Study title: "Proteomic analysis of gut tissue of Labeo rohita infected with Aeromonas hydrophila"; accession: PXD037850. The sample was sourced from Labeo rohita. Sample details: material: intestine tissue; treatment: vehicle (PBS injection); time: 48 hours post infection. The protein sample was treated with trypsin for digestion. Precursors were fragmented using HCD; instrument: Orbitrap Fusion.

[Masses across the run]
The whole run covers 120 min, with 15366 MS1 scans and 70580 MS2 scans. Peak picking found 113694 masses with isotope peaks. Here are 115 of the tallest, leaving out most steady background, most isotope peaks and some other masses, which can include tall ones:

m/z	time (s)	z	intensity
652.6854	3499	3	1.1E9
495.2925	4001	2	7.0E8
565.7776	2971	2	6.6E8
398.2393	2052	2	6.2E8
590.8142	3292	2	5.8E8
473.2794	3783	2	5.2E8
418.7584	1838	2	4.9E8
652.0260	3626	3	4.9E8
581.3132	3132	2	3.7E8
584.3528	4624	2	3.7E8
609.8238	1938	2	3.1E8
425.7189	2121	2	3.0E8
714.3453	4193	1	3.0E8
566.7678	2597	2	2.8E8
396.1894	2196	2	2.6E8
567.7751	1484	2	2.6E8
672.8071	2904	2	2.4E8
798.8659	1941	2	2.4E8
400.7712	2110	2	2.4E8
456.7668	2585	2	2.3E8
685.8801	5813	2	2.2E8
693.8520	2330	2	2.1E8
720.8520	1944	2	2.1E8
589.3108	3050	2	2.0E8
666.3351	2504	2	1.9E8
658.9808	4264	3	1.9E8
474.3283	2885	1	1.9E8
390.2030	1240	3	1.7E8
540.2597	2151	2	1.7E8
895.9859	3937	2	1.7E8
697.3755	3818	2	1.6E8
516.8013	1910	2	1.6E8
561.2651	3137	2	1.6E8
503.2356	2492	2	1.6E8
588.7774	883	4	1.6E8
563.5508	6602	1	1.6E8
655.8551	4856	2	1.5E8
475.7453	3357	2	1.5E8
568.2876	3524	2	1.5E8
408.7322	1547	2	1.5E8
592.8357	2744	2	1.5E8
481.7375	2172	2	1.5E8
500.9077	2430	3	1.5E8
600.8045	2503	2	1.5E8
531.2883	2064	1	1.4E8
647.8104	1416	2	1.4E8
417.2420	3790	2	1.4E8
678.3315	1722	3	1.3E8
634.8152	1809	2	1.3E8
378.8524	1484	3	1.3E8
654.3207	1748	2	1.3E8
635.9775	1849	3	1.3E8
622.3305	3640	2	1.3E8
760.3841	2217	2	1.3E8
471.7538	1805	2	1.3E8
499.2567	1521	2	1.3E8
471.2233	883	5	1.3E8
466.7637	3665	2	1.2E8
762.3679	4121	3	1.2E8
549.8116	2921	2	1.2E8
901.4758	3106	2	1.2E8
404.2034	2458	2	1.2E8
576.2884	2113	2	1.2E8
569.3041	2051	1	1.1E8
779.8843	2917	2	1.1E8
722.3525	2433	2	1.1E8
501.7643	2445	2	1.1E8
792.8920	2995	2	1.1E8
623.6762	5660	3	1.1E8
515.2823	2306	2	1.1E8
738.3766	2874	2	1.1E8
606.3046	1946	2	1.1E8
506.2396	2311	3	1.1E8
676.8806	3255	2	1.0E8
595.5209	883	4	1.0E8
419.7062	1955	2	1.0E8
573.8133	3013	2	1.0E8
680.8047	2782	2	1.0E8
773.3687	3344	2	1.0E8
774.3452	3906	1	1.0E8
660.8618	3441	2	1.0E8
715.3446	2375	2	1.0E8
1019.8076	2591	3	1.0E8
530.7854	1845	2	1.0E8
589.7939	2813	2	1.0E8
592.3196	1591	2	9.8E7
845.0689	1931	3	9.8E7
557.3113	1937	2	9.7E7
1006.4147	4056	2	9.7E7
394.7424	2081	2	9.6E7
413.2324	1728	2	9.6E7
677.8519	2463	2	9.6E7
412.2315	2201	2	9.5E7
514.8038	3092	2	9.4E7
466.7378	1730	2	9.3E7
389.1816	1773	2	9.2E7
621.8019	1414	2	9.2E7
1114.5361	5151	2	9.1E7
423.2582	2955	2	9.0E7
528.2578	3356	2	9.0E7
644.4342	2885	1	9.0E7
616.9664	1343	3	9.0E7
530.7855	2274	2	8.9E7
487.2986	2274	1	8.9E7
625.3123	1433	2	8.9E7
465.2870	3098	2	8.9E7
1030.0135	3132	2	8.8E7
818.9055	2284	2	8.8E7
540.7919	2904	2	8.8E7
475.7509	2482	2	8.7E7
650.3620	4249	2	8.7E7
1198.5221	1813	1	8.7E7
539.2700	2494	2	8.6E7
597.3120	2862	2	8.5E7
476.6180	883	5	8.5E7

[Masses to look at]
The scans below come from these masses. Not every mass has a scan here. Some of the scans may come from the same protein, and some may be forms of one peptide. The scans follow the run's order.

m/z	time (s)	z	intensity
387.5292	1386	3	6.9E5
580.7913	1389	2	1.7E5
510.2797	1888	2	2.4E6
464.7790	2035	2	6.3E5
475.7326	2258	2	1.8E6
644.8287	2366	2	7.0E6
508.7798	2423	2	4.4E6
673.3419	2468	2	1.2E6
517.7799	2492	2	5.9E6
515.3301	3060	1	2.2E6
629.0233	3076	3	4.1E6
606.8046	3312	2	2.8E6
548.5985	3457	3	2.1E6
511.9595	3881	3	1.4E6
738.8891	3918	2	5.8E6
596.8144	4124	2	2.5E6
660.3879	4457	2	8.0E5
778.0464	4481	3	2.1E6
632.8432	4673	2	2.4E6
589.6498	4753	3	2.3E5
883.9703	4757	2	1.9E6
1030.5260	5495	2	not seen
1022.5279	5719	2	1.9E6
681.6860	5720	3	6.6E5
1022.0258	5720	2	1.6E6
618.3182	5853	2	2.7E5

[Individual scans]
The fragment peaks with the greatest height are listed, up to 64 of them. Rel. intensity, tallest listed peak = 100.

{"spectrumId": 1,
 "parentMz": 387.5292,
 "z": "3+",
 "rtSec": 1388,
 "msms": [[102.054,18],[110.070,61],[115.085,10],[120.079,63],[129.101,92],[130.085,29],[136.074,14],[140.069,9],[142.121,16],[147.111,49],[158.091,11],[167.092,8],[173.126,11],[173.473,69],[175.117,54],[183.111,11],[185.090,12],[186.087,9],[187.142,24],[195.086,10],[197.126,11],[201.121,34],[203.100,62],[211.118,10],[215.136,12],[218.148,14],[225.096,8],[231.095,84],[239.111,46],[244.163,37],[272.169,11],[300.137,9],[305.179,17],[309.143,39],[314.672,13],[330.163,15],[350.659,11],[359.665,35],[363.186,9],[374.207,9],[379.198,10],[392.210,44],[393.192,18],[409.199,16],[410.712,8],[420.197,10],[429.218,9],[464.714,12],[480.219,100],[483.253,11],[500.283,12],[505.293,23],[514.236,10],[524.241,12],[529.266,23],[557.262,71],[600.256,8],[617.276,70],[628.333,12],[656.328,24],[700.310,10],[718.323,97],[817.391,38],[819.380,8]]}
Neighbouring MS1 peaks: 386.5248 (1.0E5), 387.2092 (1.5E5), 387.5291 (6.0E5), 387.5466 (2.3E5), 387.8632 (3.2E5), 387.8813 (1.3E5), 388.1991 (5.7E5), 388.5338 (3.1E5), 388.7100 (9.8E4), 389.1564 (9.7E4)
Potential peptides:
* ITEVTHSSMR, 99%
Explained peaks: 102.05 (imm E) | 110.07 (imm H) | 158.09 (y1-NH3) | 175.12 (y1) | 187.14 (a2) | 197.13 (b2-H2O) | 215.14 (b2) | 300.14 (y5-H2O++) | 309.14 (y5++) | 330.16 (int. TEV) | 350.66 (y6-H2O++) | 359.67 (y6++) | 393.19 (y3) | 409.20 (y7++) | 464.71 (y8-H2O++) | 480.22 (y4) | 524.24 (y9++) | 600.26 (y5-NH3) | 617.28 (y5) | 700.31 (y6-H2O) | 718.32 (y6) | 817.39 (y7)
Further peaks fit a co-eluting peptide: AAREEVLSSAK, charge 3, m/z 387.55; its peaks: 147.11 (y1) | 218.15 (y2) | 305.18 (y3) | 392.21 (y4) | 505.29 (y5) | 557.26 (b5) | 656.33 (b6)

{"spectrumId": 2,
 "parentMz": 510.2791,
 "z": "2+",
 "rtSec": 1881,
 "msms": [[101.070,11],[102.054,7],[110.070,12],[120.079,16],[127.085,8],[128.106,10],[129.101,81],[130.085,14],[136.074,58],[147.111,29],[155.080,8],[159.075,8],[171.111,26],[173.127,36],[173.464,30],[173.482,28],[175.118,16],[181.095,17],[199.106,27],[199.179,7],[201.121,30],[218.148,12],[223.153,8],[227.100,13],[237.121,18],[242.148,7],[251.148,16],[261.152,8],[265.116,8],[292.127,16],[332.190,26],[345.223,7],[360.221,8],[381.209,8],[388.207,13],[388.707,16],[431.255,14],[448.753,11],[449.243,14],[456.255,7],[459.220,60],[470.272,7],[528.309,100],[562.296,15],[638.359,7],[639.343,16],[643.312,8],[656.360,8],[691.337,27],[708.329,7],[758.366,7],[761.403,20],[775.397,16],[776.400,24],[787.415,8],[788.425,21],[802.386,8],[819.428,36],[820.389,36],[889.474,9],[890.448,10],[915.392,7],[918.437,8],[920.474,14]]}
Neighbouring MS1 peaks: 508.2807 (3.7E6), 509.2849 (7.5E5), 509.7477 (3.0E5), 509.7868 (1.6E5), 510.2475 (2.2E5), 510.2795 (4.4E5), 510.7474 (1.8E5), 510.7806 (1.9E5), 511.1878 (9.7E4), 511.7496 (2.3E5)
Potential peptides:
* VTYQPVAGGK, 99%
Explained peaks: 101.07 (imm Q) | 129.10 (y1-H2O) | 130.09 (y1-NH3) | 136.07 (imm Y) | 147.11 (y1) | 173.13 (a2) | 201.12 (b2) | 261.15 (y3) | 332.19 (y4) | 431.26 (y5) | 528.31 (y6) | 639.34 (y7-NH3) | 656.36 (y7) | 819.43 (y8) | 920.47 (y9)

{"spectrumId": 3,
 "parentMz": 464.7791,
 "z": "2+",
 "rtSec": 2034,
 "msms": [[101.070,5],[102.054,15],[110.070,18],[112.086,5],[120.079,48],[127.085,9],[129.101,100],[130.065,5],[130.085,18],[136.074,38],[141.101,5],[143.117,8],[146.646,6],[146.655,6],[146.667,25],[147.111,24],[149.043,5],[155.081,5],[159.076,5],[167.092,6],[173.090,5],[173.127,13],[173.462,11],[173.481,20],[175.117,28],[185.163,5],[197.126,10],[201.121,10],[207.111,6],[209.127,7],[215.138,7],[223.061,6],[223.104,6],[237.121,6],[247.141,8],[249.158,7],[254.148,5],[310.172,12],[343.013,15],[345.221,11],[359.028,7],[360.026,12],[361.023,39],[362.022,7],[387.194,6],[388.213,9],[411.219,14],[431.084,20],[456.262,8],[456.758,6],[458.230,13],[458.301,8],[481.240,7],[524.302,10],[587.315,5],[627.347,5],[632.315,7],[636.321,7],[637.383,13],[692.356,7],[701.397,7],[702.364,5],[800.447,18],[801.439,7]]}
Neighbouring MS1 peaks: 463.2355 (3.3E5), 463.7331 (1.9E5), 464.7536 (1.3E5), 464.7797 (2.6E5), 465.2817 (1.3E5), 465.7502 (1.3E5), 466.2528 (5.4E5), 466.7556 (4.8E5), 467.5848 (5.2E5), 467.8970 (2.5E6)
Potential peptides:
* KYIITYK, 99%
Explained peaks: 129.10 (y1-H2O) | 130.09 (y1-NH3) | 136.07 (imm Y) | 147.11 (y1) | 310.17 (y2) | 411.22 (y3) | 456.26 (precursor-NH3++) | 524.30 (y4) | 637.38 (y5) | 800.45 (y6)

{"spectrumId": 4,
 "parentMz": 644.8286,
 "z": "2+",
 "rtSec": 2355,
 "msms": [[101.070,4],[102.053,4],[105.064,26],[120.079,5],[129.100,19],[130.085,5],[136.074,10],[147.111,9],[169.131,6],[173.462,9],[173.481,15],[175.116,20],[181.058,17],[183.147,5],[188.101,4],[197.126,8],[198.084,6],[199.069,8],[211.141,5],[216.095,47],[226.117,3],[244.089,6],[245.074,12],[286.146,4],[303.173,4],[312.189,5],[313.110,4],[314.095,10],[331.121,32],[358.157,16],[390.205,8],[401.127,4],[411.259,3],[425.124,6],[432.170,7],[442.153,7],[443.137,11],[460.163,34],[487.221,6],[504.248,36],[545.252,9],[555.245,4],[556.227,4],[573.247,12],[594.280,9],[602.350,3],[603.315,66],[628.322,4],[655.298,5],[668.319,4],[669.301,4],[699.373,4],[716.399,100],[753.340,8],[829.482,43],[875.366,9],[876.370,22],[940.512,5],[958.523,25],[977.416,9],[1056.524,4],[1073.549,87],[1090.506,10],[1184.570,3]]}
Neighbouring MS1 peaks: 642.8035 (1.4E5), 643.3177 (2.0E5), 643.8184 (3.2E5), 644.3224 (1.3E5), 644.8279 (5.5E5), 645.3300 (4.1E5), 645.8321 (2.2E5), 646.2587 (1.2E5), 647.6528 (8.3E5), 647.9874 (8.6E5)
Potential peptides:
* SQDEIIVNSQR, 99%
Explained peaks: 101.07 (imm Q) | 102.05 (imm E) | 175.12 (y1) | 188.10 (a2) | 198.08 (b2-H2O) | 199.07 (b2-NH3) | 216.10 (b2) | 244.09 (int. QD) | 245.07 (int. DE) | 286.15 (y2-NH3) | 303.17 (y2) | 313.11 (b3-H2O) | 314.10 (b3-NH3) | 331.12 (b3) | 358.16 (int. DEI) | 390.21 (y3) | 432.17 (a4) | 442.15 (b4-H2O) | 443.14 (b4-NH3) | 460.16 (b4) | 487.22 (y4-NH3) | 504.25 (y4) | 545.25 (a5) | 573.25 (b5) | 603.32 (y5) | 668.32 (b6-H2O) | 669.30 (b6-NH3) | 699.37 (y6-NH3) | 716.40 (y6) | 829.48 (y7) | 940.51 (y8-H2O) | 958.52 (y8) | 1056.52 (y9-NH3) | 1073.55 (y9) | 1184.57 (y10-NH3)

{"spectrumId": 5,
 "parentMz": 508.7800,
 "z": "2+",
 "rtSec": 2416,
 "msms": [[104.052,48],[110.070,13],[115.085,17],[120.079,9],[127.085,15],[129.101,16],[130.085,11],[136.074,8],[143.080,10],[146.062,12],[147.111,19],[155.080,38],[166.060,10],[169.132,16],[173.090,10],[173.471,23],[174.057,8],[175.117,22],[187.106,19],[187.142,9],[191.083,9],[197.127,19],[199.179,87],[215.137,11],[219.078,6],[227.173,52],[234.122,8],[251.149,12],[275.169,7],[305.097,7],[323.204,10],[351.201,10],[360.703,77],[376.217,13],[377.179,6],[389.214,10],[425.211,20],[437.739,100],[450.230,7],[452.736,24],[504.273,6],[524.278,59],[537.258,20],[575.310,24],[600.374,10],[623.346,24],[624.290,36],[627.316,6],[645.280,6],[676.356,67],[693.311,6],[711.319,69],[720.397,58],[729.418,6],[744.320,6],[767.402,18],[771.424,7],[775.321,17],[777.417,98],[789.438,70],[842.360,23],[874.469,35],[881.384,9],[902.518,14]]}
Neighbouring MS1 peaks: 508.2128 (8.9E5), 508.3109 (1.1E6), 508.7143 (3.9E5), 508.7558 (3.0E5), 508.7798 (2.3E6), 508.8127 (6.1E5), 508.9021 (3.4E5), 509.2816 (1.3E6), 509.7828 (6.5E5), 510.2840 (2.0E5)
Potential peptides:
* AAPGPVVSYR, 99%
Explained peaks: 115.09 (a2) | 136.07 (imm Y) | 143.08 (b2) | 175.12 (y1) | 351.20 (int. PGPV) | 360.70 (y6++) | 389.21 (y7++) | 425.21 (y3) | 437.74 (y8++) | 524.28 (y4) | 623.35 (y5) | 720.40 (y6) | 777.42 (y7) | 874.47 (y8)
Further peaks fit a co-eluting peptide: LLITAQTQK, charge 2, m/z 508.31; its peaks: 147.11 (y1) | 227.17 (b2) | 275.17 (y2) | 376.22 (y3) | 504.27 (y4) | 575.31 (y5) | 676.36 (y6) | 789.44 (y7) | 902.52 (y8)

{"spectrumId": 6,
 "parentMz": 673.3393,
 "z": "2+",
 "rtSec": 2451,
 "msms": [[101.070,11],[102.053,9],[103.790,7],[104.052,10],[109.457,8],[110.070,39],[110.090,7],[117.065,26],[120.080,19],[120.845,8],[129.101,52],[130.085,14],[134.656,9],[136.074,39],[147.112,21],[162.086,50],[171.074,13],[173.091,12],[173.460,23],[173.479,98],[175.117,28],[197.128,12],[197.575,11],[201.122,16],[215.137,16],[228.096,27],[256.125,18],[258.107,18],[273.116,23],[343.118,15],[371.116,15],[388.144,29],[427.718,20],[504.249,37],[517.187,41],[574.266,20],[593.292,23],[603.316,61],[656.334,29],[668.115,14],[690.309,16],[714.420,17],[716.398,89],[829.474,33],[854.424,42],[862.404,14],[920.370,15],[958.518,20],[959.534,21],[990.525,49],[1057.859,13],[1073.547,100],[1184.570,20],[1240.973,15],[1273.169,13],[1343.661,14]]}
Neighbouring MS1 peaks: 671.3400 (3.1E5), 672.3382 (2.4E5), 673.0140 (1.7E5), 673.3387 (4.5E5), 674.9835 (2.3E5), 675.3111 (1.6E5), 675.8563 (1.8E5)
Compared with scan 4, this peptide measures about 57.02 Da heavier. The peaks in common include that scan's y1, y4, y5, y6, y7, y8 and y9. Shifted by that mass: scan 4's b2 to 273.12, b3 to 388.14, b4 to 517.19.
Potential peptides:
* (cam)-SQDEIIVNSQR, 70%
Explained peaks: 101.07 (imm Q) | 102.05 (imm E) | 117.07 (a1) | 175.12 (y1) | 273.12 (b2) | 371.12 (b3-NH3) | 388.14 (b3) | 504.25 (y4) | 517.19 (b4) | 603.32 (y5) | 716.40 (y6) | 829.47 (y7) | 958.52 (y8) | 1073.55 (y9) | 1184.57 (y10-NH3)

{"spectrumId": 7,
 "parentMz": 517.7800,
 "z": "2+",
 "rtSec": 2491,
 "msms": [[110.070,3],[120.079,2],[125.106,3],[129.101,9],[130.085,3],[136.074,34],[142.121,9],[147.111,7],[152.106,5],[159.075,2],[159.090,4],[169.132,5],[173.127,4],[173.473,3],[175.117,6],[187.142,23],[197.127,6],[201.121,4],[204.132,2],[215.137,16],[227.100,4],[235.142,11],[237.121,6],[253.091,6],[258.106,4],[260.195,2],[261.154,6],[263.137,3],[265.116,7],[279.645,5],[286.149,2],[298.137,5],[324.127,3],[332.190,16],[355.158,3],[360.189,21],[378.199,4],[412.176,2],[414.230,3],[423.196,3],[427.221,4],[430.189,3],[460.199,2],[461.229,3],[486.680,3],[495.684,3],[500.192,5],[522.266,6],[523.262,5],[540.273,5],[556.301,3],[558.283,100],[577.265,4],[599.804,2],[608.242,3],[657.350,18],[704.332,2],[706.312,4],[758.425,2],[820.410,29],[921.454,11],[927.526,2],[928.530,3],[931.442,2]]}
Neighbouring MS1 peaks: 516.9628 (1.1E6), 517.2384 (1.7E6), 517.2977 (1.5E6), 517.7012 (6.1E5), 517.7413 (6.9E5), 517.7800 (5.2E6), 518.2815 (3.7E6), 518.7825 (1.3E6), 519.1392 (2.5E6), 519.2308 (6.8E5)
Potential peptides:
* LTYVPEAGGK, 99%
Explained peaks: 129.10 (y1-H2O) | 130.09 (y1-NH3) | 136.07 (imm Y) | 147.11 (y1) | 187.14 (a2) | 197.13 (b2-H2O) | 204.13 (y2) | 215.14 (b2) | 227.10 (int. PE) | 235.14 (int. YV-CO) | 237.12 (int. TY-CO) | 258.11 (int. EAG) | 261.15 (y3) | 263.14 (int. YV) | 265.12 (int. TY) | 279.65 (y6++) | 298.14 (int. PEA) | 332.19 (y4) | 355.16 (int. PEAG) | 360.19 (b3-H2O) | 378.20 (b3) | 412.18 (int. PEAGG) | 461.23 (y5) | 540.27 (y6-H2O) | 558.28 (y6) | 657.35 (y7) | 820.41 (y8) | 921.45 (y9)

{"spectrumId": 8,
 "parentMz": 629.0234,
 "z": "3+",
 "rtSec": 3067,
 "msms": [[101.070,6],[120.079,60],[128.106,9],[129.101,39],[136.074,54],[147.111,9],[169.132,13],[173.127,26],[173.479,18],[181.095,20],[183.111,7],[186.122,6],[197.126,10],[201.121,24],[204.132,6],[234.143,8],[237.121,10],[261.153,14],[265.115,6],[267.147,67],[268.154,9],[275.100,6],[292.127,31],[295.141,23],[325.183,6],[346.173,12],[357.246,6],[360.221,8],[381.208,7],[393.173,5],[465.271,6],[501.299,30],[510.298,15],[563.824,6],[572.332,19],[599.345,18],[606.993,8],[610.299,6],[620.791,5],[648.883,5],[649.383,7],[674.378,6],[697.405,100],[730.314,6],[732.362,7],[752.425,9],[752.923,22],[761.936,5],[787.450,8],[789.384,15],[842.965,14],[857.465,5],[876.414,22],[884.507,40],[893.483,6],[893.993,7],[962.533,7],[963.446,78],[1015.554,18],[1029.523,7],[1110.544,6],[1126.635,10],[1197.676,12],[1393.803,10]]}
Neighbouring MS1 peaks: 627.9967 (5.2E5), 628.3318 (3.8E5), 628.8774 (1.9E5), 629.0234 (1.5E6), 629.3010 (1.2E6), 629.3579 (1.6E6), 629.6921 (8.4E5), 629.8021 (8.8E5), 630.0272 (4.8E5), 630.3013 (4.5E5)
Against scan 2, this peptide measures about 865.50 Da heavier. The peaks in common include scan 2's b2, y1 and y3. Moved by the same mass: that scan's y4 to 1197.68 (y13 here), y6 to 1393.80 (y15 here).
Potential peptides:
* VTYQPVAGGKPLSVQVGGK, 99%
Explained peaks: 101.07 (imm Q) | 129.10 (y1-H2O) | 136.07 (imm Y) | 147.11 (y1) | 173.13 (a2) | 183.11 (b2-H2O) | 186.12 (y2-H2O) | 201.12 (b2) | 204.13 (y2) | 261.15 (y3) | 325.18 (int. QPV) | 346.17 (b3-H2O) | 360.22 (y4) | 393.17 (int. TYQ) | 510.30 (int. PVAGGK) | 563.82 (y12++) | 599.35 (y13++) | 648.88 (y14++) | 649.38 (y14++ isotope) | 674.38 (y7) | 697.41 (y15++) | 752.43 (y16-H2O++) | 752.92 (y16-NH3++) | 842.97 (y17++) | 884.51 (y9) | 893.48 (y18++) | 893.99 (y18++ isotope) | 1197.68 (y13) | 1393.80 (y15)
Further peaks fit a co-eluting peptide: FFSSGC(cam)APGISK, charge 2, m/z 629.30; its peaks: 234.14 (y2) | 295.14 (b2) | 501.30 (y5) | 572.33 (y6) | 732.36 (y7) | 789.38 (y8) | 876.41 (y9) | 963.45 (y10)

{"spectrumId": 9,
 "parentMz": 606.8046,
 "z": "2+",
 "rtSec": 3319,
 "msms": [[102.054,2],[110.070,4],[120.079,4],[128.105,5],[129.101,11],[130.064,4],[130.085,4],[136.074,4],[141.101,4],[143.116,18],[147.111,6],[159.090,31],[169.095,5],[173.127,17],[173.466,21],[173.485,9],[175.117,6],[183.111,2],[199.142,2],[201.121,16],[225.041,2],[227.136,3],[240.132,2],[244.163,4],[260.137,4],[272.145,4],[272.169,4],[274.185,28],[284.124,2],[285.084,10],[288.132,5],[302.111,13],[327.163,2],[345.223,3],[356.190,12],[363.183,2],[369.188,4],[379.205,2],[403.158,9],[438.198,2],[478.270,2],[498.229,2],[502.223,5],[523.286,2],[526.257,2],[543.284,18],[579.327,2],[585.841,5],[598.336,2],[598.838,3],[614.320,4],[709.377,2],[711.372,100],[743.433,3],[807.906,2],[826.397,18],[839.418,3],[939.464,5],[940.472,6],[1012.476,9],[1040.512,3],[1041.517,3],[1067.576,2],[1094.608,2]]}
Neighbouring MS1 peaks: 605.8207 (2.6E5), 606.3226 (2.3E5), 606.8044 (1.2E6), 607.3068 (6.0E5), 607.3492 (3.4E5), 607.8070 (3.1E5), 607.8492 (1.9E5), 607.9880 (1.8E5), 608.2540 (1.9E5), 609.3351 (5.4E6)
Potential peptides:
* VTWDPAPGDVR, 99%
Explained peaks: 141.10 (int. PA-CO) | 159.09 (imm W) | 169.10 (int. PA) | 173.13 (a2) | 175.12 (y1) | 183.11 (b2-H2O) | 201.12 (b2) | 260.14 (int. TW-CO) | 272.15 (y5++) | 274.19 (y2) | 284.12 (int. DPA) | 288.13 (int. TW) | 302.11 (int. WD) | 356.19 (y7++) | 369.19 (b3-H2O) | 403.16 (int. TWD) | 498.23 (y9-NH3++) | 502.22 (b4) | 526.26 (y5-NH3) | 543.28 (y5) | 614.32 (y6) | 711.37 (y7) | 826.40 (y8) | 1012.48 (y9)

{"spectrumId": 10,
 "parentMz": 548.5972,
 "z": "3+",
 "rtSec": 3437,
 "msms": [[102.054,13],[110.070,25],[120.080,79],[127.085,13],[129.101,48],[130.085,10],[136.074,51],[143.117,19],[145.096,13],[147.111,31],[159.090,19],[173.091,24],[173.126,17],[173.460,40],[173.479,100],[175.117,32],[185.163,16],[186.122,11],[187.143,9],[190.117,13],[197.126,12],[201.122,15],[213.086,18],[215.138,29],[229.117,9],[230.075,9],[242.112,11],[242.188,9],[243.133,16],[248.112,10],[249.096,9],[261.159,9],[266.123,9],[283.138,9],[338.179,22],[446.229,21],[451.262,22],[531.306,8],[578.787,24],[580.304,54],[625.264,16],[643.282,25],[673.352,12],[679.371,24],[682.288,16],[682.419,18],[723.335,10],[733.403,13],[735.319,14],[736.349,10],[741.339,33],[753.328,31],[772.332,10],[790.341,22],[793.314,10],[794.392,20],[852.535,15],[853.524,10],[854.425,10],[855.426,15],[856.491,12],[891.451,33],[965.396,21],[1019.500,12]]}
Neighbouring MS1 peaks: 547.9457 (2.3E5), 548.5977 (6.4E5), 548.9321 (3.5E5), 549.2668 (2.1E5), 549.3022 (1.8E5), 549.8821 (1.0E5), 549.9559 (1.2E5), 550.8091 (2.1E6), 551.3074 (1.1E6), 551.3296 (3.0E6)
Potential peptides:
* ATWEHGAPDVELYR, 99%
Explained peaks: 102.05 (imm E) | 110.07 (imm H) | 136.07 (imm Y) | 145.10 (a2) | 159.09 (imm W) | 173.09 (b2) | 175.12 (y1) | 266.12 (int. HGA) | 338.18 (y2) | 446.23 (y7++) | 451.26 (y3) | 578.79 (y10++) | 580.30 (y4) | 625.26 (b5) | 679.37 (y5) | 682.29 (b6) | 735.32 (b7-H2O) | 736.35 (y12++) | 753.33 (b7) | 794.39 (y6) | 891.45 (y7) | 965.40 (b9) | 1019.50 (y9)

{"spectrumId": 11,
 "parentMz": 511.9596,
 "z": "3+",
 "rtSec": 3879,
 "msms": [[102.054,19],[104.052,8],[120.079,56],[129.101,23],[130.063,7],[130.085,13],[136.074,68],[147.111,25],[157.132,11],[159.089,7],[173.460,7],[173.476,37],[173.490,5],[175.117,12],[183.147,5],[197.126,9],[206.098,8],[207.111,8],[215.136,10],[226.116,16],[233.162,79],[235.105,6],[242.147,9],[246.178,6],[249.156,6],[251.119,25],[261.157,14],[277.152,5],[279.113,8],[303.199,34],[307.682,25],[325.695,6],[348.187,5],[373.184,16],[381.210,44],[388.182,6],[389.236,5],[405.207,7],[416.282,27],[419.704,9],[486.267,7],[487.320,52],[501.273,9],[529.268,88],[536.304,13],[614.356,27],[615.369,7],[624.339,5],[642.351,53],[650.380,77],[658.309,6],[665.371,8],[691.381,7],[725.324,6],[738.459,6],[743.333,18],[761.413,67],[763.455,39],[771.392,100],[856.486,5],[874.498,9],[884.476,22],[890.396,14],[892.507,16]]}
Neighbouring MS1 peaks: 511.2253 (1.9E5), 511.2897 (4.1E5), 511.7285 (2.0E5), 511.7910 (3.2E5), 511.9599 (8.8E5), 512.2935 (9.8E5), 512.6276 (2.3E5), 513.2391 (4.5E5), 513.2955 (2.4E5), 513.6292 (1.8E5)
Potential peptides:
* LRDSGIELYAIGVK, 99%
Explained peaks: 102.05 (imm E) | 129.10 (y1-H2O) | 130.09 (y1-NH3) | 136.07 (imm Y) | 147.11 (y1) | 207.11 (int. YA-CO) | 235.11 (int. YA) | 242.15 (int. AIG) | 246.18 (y2) | 249.16 (int. LY-CO) | 277.15 (int. LY) | 303.20 (y3) | 325.70 (y6++) | 348.19 (int. LYA) | 405.21 (int. YAIG) | 416.28 (y4) | 487.32 (y5) | 501.27 (a5) | 529.27 (b5) | 614.36 (a6) | 624.34 (b6-H2O) | 642.35 (b6) | 650.38 (y6) | 771.39 (b7) | 856.49 (a8) | 874.50 (y8-H2O) | 884.48 (b8) | 892.51 (y8)

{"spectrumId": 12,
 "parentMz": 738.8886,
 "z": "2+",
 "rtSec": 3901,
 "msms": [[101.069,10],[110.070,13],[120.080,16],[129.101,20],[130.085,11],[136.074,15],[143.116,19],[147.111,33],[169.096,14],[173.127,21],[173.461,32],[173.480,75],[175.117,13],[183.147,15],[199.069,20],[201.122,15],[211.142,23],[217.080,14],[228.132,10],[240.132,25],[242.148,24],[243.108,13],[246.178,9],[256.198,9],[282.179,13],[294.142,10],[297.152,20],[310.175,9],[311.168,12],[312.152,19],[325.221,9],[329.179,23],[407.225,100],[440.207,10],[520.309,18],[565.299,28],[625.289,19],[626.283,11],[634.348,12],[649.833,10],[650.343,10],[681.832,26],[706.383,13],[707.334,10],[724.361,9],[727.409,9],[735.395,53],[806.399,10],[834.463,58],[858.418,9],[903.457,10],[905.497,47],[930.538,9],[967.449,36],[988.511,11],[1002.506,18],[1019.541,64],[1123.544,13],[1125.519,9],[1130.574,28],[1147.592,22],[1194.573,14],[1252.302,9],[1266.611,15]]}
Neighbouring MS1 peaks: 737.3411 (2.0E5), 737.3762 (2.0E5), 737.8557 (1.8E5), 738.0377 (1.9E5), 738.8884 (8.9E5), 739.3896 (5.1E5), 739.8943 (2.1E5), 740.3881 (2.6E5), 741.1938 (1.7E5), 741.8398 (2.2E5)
Potential peptides:
* ESLQNAVTNLPYK, 99%
Explained peaks: 101.07 (imm Q) | 129.10 (y1-H2O) | 130.09 (y1-NH3) | 136.07 (imm Y) | 147.11 (y1) | 173.13 (int. SL-CO) | 183.15 (int. LP-CO) | 199.07 (b2-H2O) | 201.12 (int. SL) | 211.14 (int. LP) | 217.08 (b2) | 228.13 (int. NL) | 242.15 (int. LQ) | 243.11 (int. QN) | 310.18 (y2) | 311.17 (int. SLQ-H2O) | 312.15 (b3-H2O) | 329.18 (int. SLQ) | 407.23 (y3) | 440.21 (b4-H2O) | 520.31 (y4) | 565.30 (y10-H2O++) | 625.29 (b6-H2O) | 634.35 (y5) | 724.36 (b7-H2O) | 735.40 (y6) | 834.46 (y7) | 905.50 (y8) | 1002.51 (y9-NH3) | 1019.54 (y9) | 1130.57 (y10-NH3) | 1147.59 (y10)

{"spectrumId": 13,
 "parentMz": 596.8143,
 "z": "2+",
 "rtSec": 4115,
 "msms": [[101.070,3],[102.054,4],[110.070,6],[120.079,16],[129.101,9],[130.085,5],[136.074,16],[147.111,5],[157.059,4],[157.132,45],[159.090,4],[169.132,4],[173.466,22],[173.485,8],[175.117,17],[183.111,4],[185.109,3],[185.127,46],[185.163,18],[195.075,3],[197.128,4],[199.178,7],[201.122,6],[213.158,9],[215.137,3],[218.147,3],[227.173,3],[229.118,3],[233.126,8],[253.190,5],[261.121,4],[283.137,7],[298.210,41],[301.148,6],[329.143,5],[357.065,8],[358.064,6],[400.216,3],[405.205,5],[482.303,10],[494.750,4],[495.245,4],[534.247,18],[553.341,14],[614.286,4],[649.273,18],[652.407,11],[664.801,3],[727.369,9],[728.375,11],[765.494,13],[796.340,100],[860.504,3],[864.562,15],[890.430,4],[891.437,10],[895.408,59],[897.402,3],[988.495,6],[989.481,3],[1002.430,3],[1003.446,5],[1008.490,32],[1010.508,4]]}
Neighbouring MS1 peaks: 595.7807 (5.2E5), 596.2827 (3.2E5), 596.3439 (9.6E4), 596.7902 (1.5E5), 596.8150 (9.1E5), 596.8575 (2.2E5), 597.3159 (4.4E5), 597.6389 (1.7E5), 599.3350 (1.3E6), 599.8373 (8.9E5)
Potential peptides:
* ALLVFDETER, 99%
Explained peaks: 102.05 (imm E) | 120.08 (imm F) | 157.13 (a2) | 175.12 (y1) | 185.13 (b2) | 185.16 (int. LV-CO) | 199.18 (int. LL-CO) | 213.16 (int. LV) | 227.17 (int. LL) | 298.21 (b3) | 405.21 (y3) | 534.25 (y4) | 649.27 (y5) | 796.34 (y6) | 895.41 (y7) | 1008.49 (y8)
Further peaks fit a co-eluting peptide: GDGVVLVAPPLR, charge 2, m/z 596.86; its peaks: 329.14 (b4) | 482.30 (y4) | 553.34 (y5) | 652.41 (y6) | 765.49 (y7) | 864.56 (y8)

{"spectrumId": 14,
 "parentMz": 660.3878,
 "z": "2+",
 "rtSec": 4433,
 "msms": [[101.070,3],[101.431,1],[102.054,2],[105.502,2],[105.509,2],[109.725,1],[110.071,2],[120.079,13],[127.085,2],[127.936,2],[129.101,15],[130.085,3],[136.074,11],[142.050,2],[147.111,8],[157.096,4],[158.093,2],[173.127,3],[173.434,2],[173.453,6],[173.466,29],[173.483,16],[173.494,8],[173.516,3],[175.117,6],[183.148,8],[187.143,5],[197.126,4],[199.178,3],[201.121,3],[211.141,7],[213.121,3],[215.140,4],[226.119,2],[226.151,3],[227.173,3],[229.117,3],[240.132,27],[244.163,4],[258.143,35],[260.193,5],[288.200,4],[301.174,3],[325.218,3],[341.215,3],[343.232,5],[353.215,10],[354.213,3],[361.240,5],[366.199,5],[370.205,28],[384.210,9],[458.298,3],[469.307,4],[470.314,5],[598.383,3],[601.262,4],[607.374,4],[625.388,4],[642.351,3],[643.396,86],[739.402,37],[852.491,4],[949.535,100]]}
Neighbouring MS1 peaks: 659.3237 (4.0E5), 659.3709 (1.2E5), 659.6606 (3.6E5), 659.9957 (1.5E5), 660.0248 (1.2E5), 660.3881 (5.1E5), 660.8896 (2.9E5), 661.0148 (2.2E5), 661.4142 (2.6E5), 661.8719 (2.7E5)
Potential peptides:
* GVTLPLPPAGELR, 99%
Explained peaks: 102.05 (imm E) | 129.10 (a2) | 157.10 (b2) | 158.09 (y1-NH3) | 173.13 (int. VT-CO) | 175.12 (y1) | 183.15 (int. LP-CO) | 201.12 (int. VT) | 211.14 (int. LP) | 240.13 (b3-H2O) | 258.14 (b3) | 288.20 (y2) | 353.22 (b4-H2O) | 370.21 (y7++) | 642.35 (y6) | 739.40 (y7) | 852.49 (y8) | 949.54 (y9)

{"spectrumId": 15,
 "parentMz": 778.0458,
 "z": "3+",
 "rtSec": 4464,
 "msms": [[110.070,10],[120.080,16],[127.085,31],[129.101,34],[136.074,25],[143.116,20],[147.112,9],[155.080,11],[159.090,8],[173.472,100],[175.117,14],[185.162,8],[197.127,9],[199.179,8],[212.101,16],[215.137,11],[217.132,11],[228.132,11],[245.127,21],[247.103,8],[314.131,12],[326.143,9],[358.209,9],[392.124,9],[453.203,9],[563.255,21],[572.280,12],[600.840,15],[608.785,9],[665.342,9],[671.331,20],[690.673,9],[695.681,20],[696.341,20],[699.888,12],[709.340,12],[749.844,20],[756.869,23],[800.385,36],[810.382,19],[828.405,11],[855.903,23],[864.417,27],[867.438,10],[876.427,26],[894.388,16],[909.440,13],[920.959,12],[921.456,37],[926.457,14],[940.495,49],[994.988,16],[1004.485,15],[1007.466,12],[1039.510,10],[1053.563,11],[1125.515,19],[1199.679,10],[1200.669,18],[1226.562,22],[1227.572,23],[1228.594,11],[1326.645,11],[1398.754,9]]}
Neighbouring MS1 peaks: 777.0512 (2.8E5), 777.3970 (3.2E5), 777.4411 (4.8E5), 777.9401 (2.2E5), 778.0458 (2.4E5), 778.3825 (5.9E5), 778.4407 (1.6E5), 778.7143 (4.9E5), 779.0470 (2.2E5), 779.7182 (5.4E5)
Potential peptides:
* GPGGGPGTPTDLVTSEVTHYSFR, 99%
Explained peaks: 110.07 (imm H) | 120.08 (imm F) | 127.09 (a2) | 136.07 (imm Y) | 155.08 (b2) | 175.12 (y1) | 212.10 (b3) | 314.13 (int. PTD) | 326.14 (b5) | 563.26 (b8-H2O) | 572.28 (y4) | 709.34 (y5) | 810.38 (y6) | 876.43 (y15++) | 894.39 (b11) | 909.44 (y7) | 994.99 (y18-H2O++) | 1007.47 (b12) | 1125.52 (y9) | 1226.56 (y10) | 1227.57 (y10 isotope)

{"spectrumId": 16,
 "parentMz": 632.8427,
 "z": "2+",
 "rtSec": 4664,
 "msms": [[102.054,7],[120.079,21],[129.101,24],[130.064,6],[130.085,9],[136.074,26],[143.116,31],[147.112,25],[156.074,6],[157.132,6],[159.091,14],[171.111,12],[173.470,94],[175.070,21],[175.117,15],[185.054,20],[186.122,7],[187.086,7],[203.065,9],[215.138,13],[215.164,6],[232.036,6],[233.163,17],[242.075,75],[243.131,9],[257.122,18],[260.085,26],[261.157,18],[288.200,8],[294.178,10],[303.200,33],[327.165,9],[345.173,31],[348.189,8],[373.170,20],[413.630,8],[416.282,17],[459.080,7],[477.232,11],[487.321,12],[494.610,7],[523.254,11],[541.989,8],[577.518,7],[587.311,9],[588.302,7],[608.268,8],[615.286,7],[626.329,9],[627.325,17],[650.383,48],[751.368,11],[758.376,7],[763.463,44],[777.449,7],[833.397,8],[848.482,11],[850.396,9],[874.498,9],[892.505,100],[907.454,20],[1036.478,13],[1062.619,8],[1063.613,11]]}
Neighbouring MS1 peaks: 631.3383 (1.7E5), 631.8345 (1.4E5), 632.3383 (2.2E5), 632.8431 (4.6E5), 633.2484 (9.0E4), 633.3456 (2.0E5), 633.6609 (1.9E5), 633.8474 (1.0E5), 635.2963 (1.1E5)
Compared with scan 11, the neutral mass is about 269.19 Da lighter. Shared peaks include scan 11's y1, y3, y4, y5, y6 and y8. Shifted by that mass: scan 11's b5 to 260.09 (b3 here), b6 to 373.17 (b4 here), b8 to 615.29 (b6 here).
Potential peptides:
* DSGIELYAIGVK, 99%
Explained peaks: 102.05 (imm E) | 129.10 (y1-H2O) | 130.09 (y1-NH3) | 136.07 (imm Y) | 143.12 (int. GI-CO) | 147.11 (y1) | 171.11 (int. GI) | 175.07 (a2) | 185.05 (b2-H2O) | 203.07 (b2) | 215.14 (int. IE-CO) | 242.08 (b3-H2O) | 243.13 (int. IE) | 260.09 (b3) | 303.20 (y3) | 345.17 (a4) | 348.19 (int. LYA) | 373.17 (b4) | 416.28 (y4) | 477.23 (int. ELYA) | 487.32 (y5) | 615.29 (b6) | 650.38 (y6) | 763.46 (y7) | 874.50 (y8-H2O) | 892.51 (y8) | 1062.62 (y10)

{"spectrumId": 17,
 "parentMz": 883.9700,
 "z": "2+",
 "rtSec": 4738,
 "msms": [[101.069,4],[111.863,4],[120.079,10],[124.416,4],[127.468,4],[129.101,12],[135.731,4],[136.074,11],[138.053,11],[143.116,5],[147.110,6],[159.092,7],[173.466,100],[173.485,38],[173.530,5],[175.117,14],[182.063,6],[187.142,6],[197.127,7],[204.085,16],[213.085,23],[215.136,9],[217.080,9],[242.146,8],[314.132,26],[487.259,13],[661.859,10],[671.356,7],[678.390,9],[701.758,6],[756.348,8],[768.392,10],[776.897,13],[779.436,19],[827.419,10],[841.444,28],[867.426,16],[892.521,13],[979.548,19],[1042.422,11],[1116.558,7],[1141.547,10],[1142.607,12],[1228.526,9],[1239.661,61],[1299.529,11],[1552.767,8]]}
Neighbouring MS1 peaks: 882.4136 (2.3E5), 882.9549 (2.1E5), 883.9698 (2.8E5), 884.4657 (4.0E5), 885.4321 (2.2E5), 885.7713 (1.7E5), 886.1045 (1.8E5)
Potential peptides:
* LTPDTPYSITVAAVYR, 99%
Explained peaks: 136.07 (imm Y) | 175.12 (y1) | 187.14 (a2) | 197.13 (b2-H2O) | 215.14 (b2) | 242.15 (int. VAA) | 314.13 (int. TPD) | 661.86 (y12-H2O++) | 678.39 (y6) | 768.39 (y14-NH3++) | 776.90 (y14++) | 779.44 (y7) | 827.42 (y15++) | 892.52 (y8) | 979.55 (y9) | 1142.61 (y10) | 1239.66 (y11) | 1552.77 (y14)

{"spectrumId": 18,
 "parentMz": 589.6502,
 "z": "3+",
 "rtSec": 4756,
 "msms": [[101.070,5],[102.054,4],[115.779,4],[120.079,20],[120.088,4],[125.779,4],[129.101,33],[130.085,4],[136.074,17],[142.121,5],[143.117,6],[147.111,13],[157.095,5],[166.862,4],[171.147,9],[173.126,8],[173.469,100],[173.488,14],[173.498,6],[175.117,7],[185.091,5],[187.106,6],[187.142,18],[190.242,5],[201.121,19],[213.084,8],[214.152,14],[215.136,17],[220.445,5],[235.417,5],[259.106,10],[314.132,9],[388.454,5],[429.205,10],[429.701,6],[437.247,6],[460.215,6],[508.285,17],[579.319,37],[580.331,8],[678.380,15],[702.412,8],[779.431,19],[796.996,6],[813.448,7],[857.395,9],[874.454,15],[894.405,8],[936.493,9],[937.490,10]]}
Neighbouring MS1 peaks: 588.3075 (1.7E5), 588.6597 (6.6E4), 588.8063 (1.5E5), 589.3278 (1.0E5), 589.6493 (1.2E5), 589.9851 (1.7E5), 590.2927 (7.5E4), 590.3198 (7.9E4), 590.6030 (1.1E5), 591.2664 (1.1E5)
The same neutral mass as scan 17, at another charge and at about the same time. The peaks in common include that scan's b2, y1, y6 and y7.
Potential peptides:
* LTPDTPYSITVAAVYR, 90%
Explained peaks: 136.07 (imm Y) | 175.12 (y1) | 187.14 (a2) | 215.14 (b2) | 314.13 (int. TPD) | 437.25 (y3) | 508.29 (y4) | 579.32 (y5) | 678.38 (y6) | 779.43 (y7) | 857.40 (b8-H2O)

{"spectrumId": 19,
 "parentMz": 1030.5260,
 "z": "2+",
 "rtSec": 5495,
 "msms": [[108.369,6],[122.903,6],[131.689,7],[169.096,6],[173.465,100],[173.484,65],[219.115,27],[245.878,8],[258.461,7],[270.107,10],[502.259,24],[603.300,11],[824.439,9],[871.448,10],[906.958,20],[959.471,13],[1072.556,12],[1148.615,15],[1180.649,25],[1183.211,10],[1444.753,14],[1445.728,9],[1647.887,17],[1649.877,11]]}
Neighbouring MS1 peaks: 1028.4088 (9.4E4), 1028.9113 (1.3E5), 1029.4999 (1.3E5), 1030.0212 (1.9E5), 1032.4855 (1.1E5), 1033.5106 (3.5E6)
Potential peptides:
* M(ox)VPGDVTSALLENLTPETR selected as M+1, 60%
* MVP(ox)GDVTSALLENLTPETR selected as M+1, 30%
Explained peaks (top candidate): 219.12 (a2) | 270.11 (int. PGD) | 502.26 (y4) | 603.30 (y5) | 906.96 (y17++) | 959.47 (y8) | 1072.56 (y9) | 1444.75 (y13)

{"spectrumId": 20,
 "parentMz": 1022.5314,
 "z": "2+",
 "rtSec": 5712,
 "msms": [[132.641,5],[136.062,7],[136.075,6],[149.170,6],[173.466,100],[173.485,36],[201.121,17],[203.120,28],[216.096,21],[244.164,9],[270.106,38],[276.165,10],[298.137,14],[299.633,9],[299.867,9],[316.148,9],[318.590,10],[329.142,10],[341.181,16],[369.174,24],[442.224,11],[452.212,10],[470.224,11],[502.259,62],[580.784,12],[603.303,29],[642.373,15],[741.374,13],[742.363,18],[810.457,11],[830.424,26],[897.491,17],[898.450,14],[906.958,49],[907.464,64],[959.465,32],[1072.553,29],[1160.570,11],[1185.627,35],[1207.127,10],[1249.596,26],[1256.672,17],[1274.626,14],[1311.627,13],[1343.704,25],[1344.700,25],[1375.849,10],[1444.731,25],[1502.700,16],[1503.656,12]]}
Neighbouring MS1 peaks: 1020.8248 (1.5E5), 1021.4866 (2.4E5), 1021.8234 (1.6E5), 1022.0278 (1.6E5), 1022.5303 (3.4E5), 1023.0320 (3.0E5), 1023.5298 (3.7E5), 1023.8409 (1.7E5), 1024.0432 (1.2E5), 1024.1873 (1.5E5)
Potential peptides:
* MVPGDVTSALLENLTPETR selected as M+1, 99%
Explained peaks: 203.12 (a2) | 270.11 (int. PGD) | 276.17 (y2) | 298.14 (int. DVT-H2O) | 316.15 (int. DVT) | 369.17 (int. VPGD) | 502.26 (y4) | 603.30 (y5) | 830.42 (y7) | 898.45 (y17-NH3++) | 906.96 (y17++) | 907.46 (y17++ isotope) | 959.47 (y8) | 1072.55 (y9) | 1185.63 (y10) | 1256.67 (y11) | 1343.70 (y12) | 1344.70 (y12 isotope) | 1444.73 (y13)

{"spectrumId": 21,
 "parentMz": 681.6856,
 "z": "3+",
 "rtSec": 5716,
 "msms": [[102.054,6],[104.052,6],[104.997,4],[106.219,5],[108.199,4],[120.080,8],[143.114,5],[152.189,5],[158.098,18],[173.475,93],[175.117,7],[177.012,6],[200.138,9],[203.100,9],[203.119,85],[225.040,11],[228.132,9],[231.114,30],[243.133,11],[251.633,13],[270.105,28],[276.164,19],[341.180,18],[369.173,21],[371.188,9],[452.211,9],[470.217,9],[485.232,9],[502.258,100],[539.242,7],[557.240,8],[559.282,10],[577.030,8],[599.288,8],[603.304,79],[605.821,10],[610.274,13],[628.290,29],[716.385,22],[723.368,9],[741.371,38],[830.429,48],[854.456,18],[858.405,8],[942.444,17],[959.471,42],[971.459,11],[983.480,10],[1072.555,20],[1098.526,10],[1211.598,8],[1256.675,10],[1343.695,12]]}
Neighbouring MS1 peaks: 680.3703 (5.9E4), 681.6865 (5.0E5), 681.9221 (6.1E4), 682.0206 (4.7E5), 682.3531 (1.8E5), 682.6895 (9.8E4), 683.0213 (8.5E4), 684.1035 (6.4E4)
Potential peptides:
* MVPGDVTSALLENLTPETR, 99%
Explained peaks: 102.05 (imm E) | 104.05 (imm M) | 175.12 (y1) | 200.14 (int. NL-CO) | 203.12 (a2) | 228.13 (int. NL) | 231.11 (b2) | 243.13 (int. LE) | 251.63 (y4++) | 270.11 (int. PGD) | 276.16 (y2) | 369.17 (int. VPGD) | 470.22 (int. PGDVT) | 485.23 (y4-NH3) | 502.26 (y4) | 603.30 (y5) | 716.39 (y6) | 830.43 (y7) | 942.44 (y8-NH3) | 959.47 (y8) | 1072.56 (y9) | 1256.68 (y11) | 1343.70 (y12)

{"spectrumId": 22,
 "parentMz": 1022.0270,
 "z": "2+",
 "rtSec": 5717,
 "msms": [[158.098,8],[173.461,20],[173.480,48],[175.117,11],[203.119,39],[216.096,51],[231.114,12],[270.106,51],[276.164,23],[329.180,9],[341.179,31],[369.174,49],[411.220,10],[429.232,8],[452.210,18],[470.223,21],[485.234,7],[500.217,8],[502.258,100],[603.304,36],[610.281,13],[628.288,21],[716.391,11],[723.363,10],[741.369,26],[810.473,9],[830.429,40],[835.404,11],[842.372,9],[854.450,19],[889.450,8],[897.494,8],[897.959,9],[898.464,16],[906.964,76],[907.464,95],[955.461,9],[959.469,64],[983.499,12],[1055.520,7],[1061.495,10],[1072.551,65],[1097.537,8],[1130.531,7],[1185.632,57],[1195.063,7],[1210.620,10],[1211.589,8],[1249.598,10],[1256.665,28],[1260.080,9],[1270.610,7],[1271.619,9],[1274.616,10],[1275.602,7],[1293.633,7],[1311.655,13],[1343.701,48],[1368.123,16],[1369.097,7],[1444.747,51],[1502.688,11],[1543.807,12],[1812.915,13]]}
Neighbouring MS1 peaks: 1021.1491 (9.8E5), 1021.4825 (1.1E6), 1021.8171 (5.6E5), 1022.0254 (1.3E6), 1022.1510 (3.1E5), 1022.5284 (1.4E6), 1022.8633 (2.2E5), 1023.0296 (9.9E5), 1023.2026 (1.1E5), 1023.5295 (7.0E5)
The same neutral mass as scan 21, in a different charge state and at about the same time. The peaks in common include that scan's y4, y5, y6, y7, y8, y9, y11 and y12.
Potential peptides:
* MVPGDVTSALLENLTPETR, 99%
Explained peaks: 175.12 (y1) | 203.12 (a2) | 231.11 (b2) | 270.11 (int. PGD) | 276.16 (y2) | 329.18 (int. NLT) | 369.17 (int. VPGD) | 470.22 (int. PGDVT) | 485.23 (y4-NH3) | 500.22 (b5) | 502.26 (y4) | 603.30 (y5) | 716.39 (y6) | 830.43 (y7) | 897.96 (y17-H2O++) | 898.46 (y17-H2O++ isotope) | 906.96 (y17++) | 907.46 (y17++ isotope) | 959.47 (y8) | 1055.52 (y9-NH3) | 1072.55 (y9) | 1185.63 (y10) | 1256.67 (y11) | 1343.70 (y12) | 1444.75 (y13) | 1543.81 (y14) | 1812.92 (y17)

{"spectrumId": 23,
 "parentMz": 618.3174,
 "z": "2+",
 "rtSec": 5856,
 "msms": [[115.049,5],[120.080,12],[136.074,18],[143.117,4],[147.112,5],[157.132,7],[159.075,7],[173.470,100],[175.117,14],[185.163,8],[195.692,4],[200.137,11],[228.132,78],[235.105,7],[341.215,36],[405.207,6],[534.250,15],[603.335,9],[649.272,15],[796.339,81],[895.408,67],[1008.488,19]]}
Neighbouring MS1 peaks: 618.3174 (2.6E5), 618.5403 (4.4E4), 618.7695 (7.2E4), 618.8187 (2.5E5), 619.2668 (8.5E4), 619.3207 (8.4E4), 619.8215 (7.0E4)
Against scan 13, this peptide measures about 43.01 Da heavier. The peaks in common include that scan's y1, y3, y4, y5, y6, y7 and y8. Shifted by that mass: scan 13's b2 to 228.13, b3 to 341.22.
Potential peptides:
* (carb)-ALLVFDETER, 85%
Explained peaks: 115.05 (b1) | 120.08 (imm F) | 175.12 (y1) | 200.14 (a2) | 228.13 (b2) | 341.22 (b3) | 405.21 (y3) | 534.25 (y4) | 649.27 (y5) | 796.34 (y6) | 895.41 (y7) | 1008.49 (y8)

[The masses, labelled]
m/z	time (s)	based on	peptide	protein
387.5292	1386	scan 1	ITEVTHSSMR	Collagen alpha-1(XII) chain (A0A498NK49)
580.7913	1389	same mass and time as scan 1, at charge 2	ITEVTHSSMR	Collagen alpha-1(XII) chain (A0A498NK49)
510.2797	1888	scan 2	VTYQPVAGGK	Collagen alpha-1(XII) chain (A0A498NK49)
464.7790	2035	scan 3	KYIITYK	Collagen alpha-1(XII) chain (A0A498NK49)
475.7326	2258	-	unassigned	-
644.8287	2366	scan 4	SQDEIIVNSQR	Collagen alpha-1(XII) chain (A0A498NK49)
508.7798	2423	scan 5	AAPGPVVSYR	Collagen alpha-1(XII) chain (A0A498NK49)
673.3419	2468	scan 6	(cam)-SQDEIIVNSQR (uncertain)	Collagen alpha-1(XII) chain (A0A498NK49), if the peptide is right
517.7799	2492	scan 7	LTYVPEAGGK	Collagen alpha-1(XII) chain (A0A498NK49)
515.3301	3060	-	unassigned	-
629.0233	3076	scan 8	VTYQPVAGGKPLSVQVGGK	Collagen alpha-1(XII) chain (A0A498NK49)
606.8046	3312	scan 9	VTWDPAPGDVR	Collagen alpha-1(XII) chain (A0A498NK49)
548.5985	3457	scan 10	ATWEHGAPDVELYR	Collagen alpha-1(XII) chain (A0A498NK49)
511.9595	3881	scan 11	LRDSGIELYAIGVK	Collagen alpha-1(XII) chain (A0A498NK49)
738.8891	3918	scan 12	ESLQNAVTNLPYK	Collagen alpha-1(XII) chain (A0A498NK49)
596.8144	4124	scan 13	ALLVFDETER	Collagen alpha-1(XII) chain (A0A498NK49)
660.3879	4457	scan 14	GVTLPLPPAGELR	Collagen alpha-1(XII) chain (A0A498NK49)
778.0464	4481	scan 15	GPGGGPGTPTDLVTSEVTHYSFR	Collagen alpha-1(XII) chain (A0A498NK49)
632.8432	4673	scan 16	DSGIELYAIGVK	Collagen alpha-1(XII) chain (A0A498NK49)
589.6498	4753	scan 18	LTPDTPYSITVAAVYR	Collagen alpha-1(XII) chain (A0A498NK49)
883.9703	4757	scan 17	LTPDTPYSITVAAVYR	Collagen alpha-1(XII) chain (A0A498NK49)
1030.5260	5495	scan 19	M(ox)VPGDVTSALLENLTPETR selected as M+1 (site uncertain)	Collagen alpha-1(XII) chain (A0A498NK49)
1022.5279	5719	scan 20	MVPGDVTSALLENLTPETR selected as M+1	Collagen alpha-1(XII) chain (A0A498NK49)
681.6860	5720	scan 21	MVPGDVTSALLENLTPETR	Collagen alpha-1(XII) chain (A0A498NK49)
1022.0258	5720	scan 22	MVPGDVTSALLENLTPETR	Collagen alpha-1(XII) chain (A0A498NK49)
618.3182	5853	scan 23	(carb)-ALLVFDETER	Collagen alpha-1(XII) chain (A0A498NK49)

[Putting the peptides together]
- Scans 1, 2, 3, 4, 5, 7, 8, 9, 10, 11, 12, 13, 14, 15, 16, 17, 18, 19, 20, 21, 22 and 23: 17 peptides of Collagen alpha-1(XII) chain (ROHU_016329, A0A498NK49). These scans cover residues 2020-2038, 2069-2078, 2086-2105, 2173-2183, 2279-2291, 2331-2355, 2400-2422, 2582-2604, 2616-2622, 2694-2707, 2799-2817 and 2826-2841 of its 4626 residues. Scan 6 may belong here too.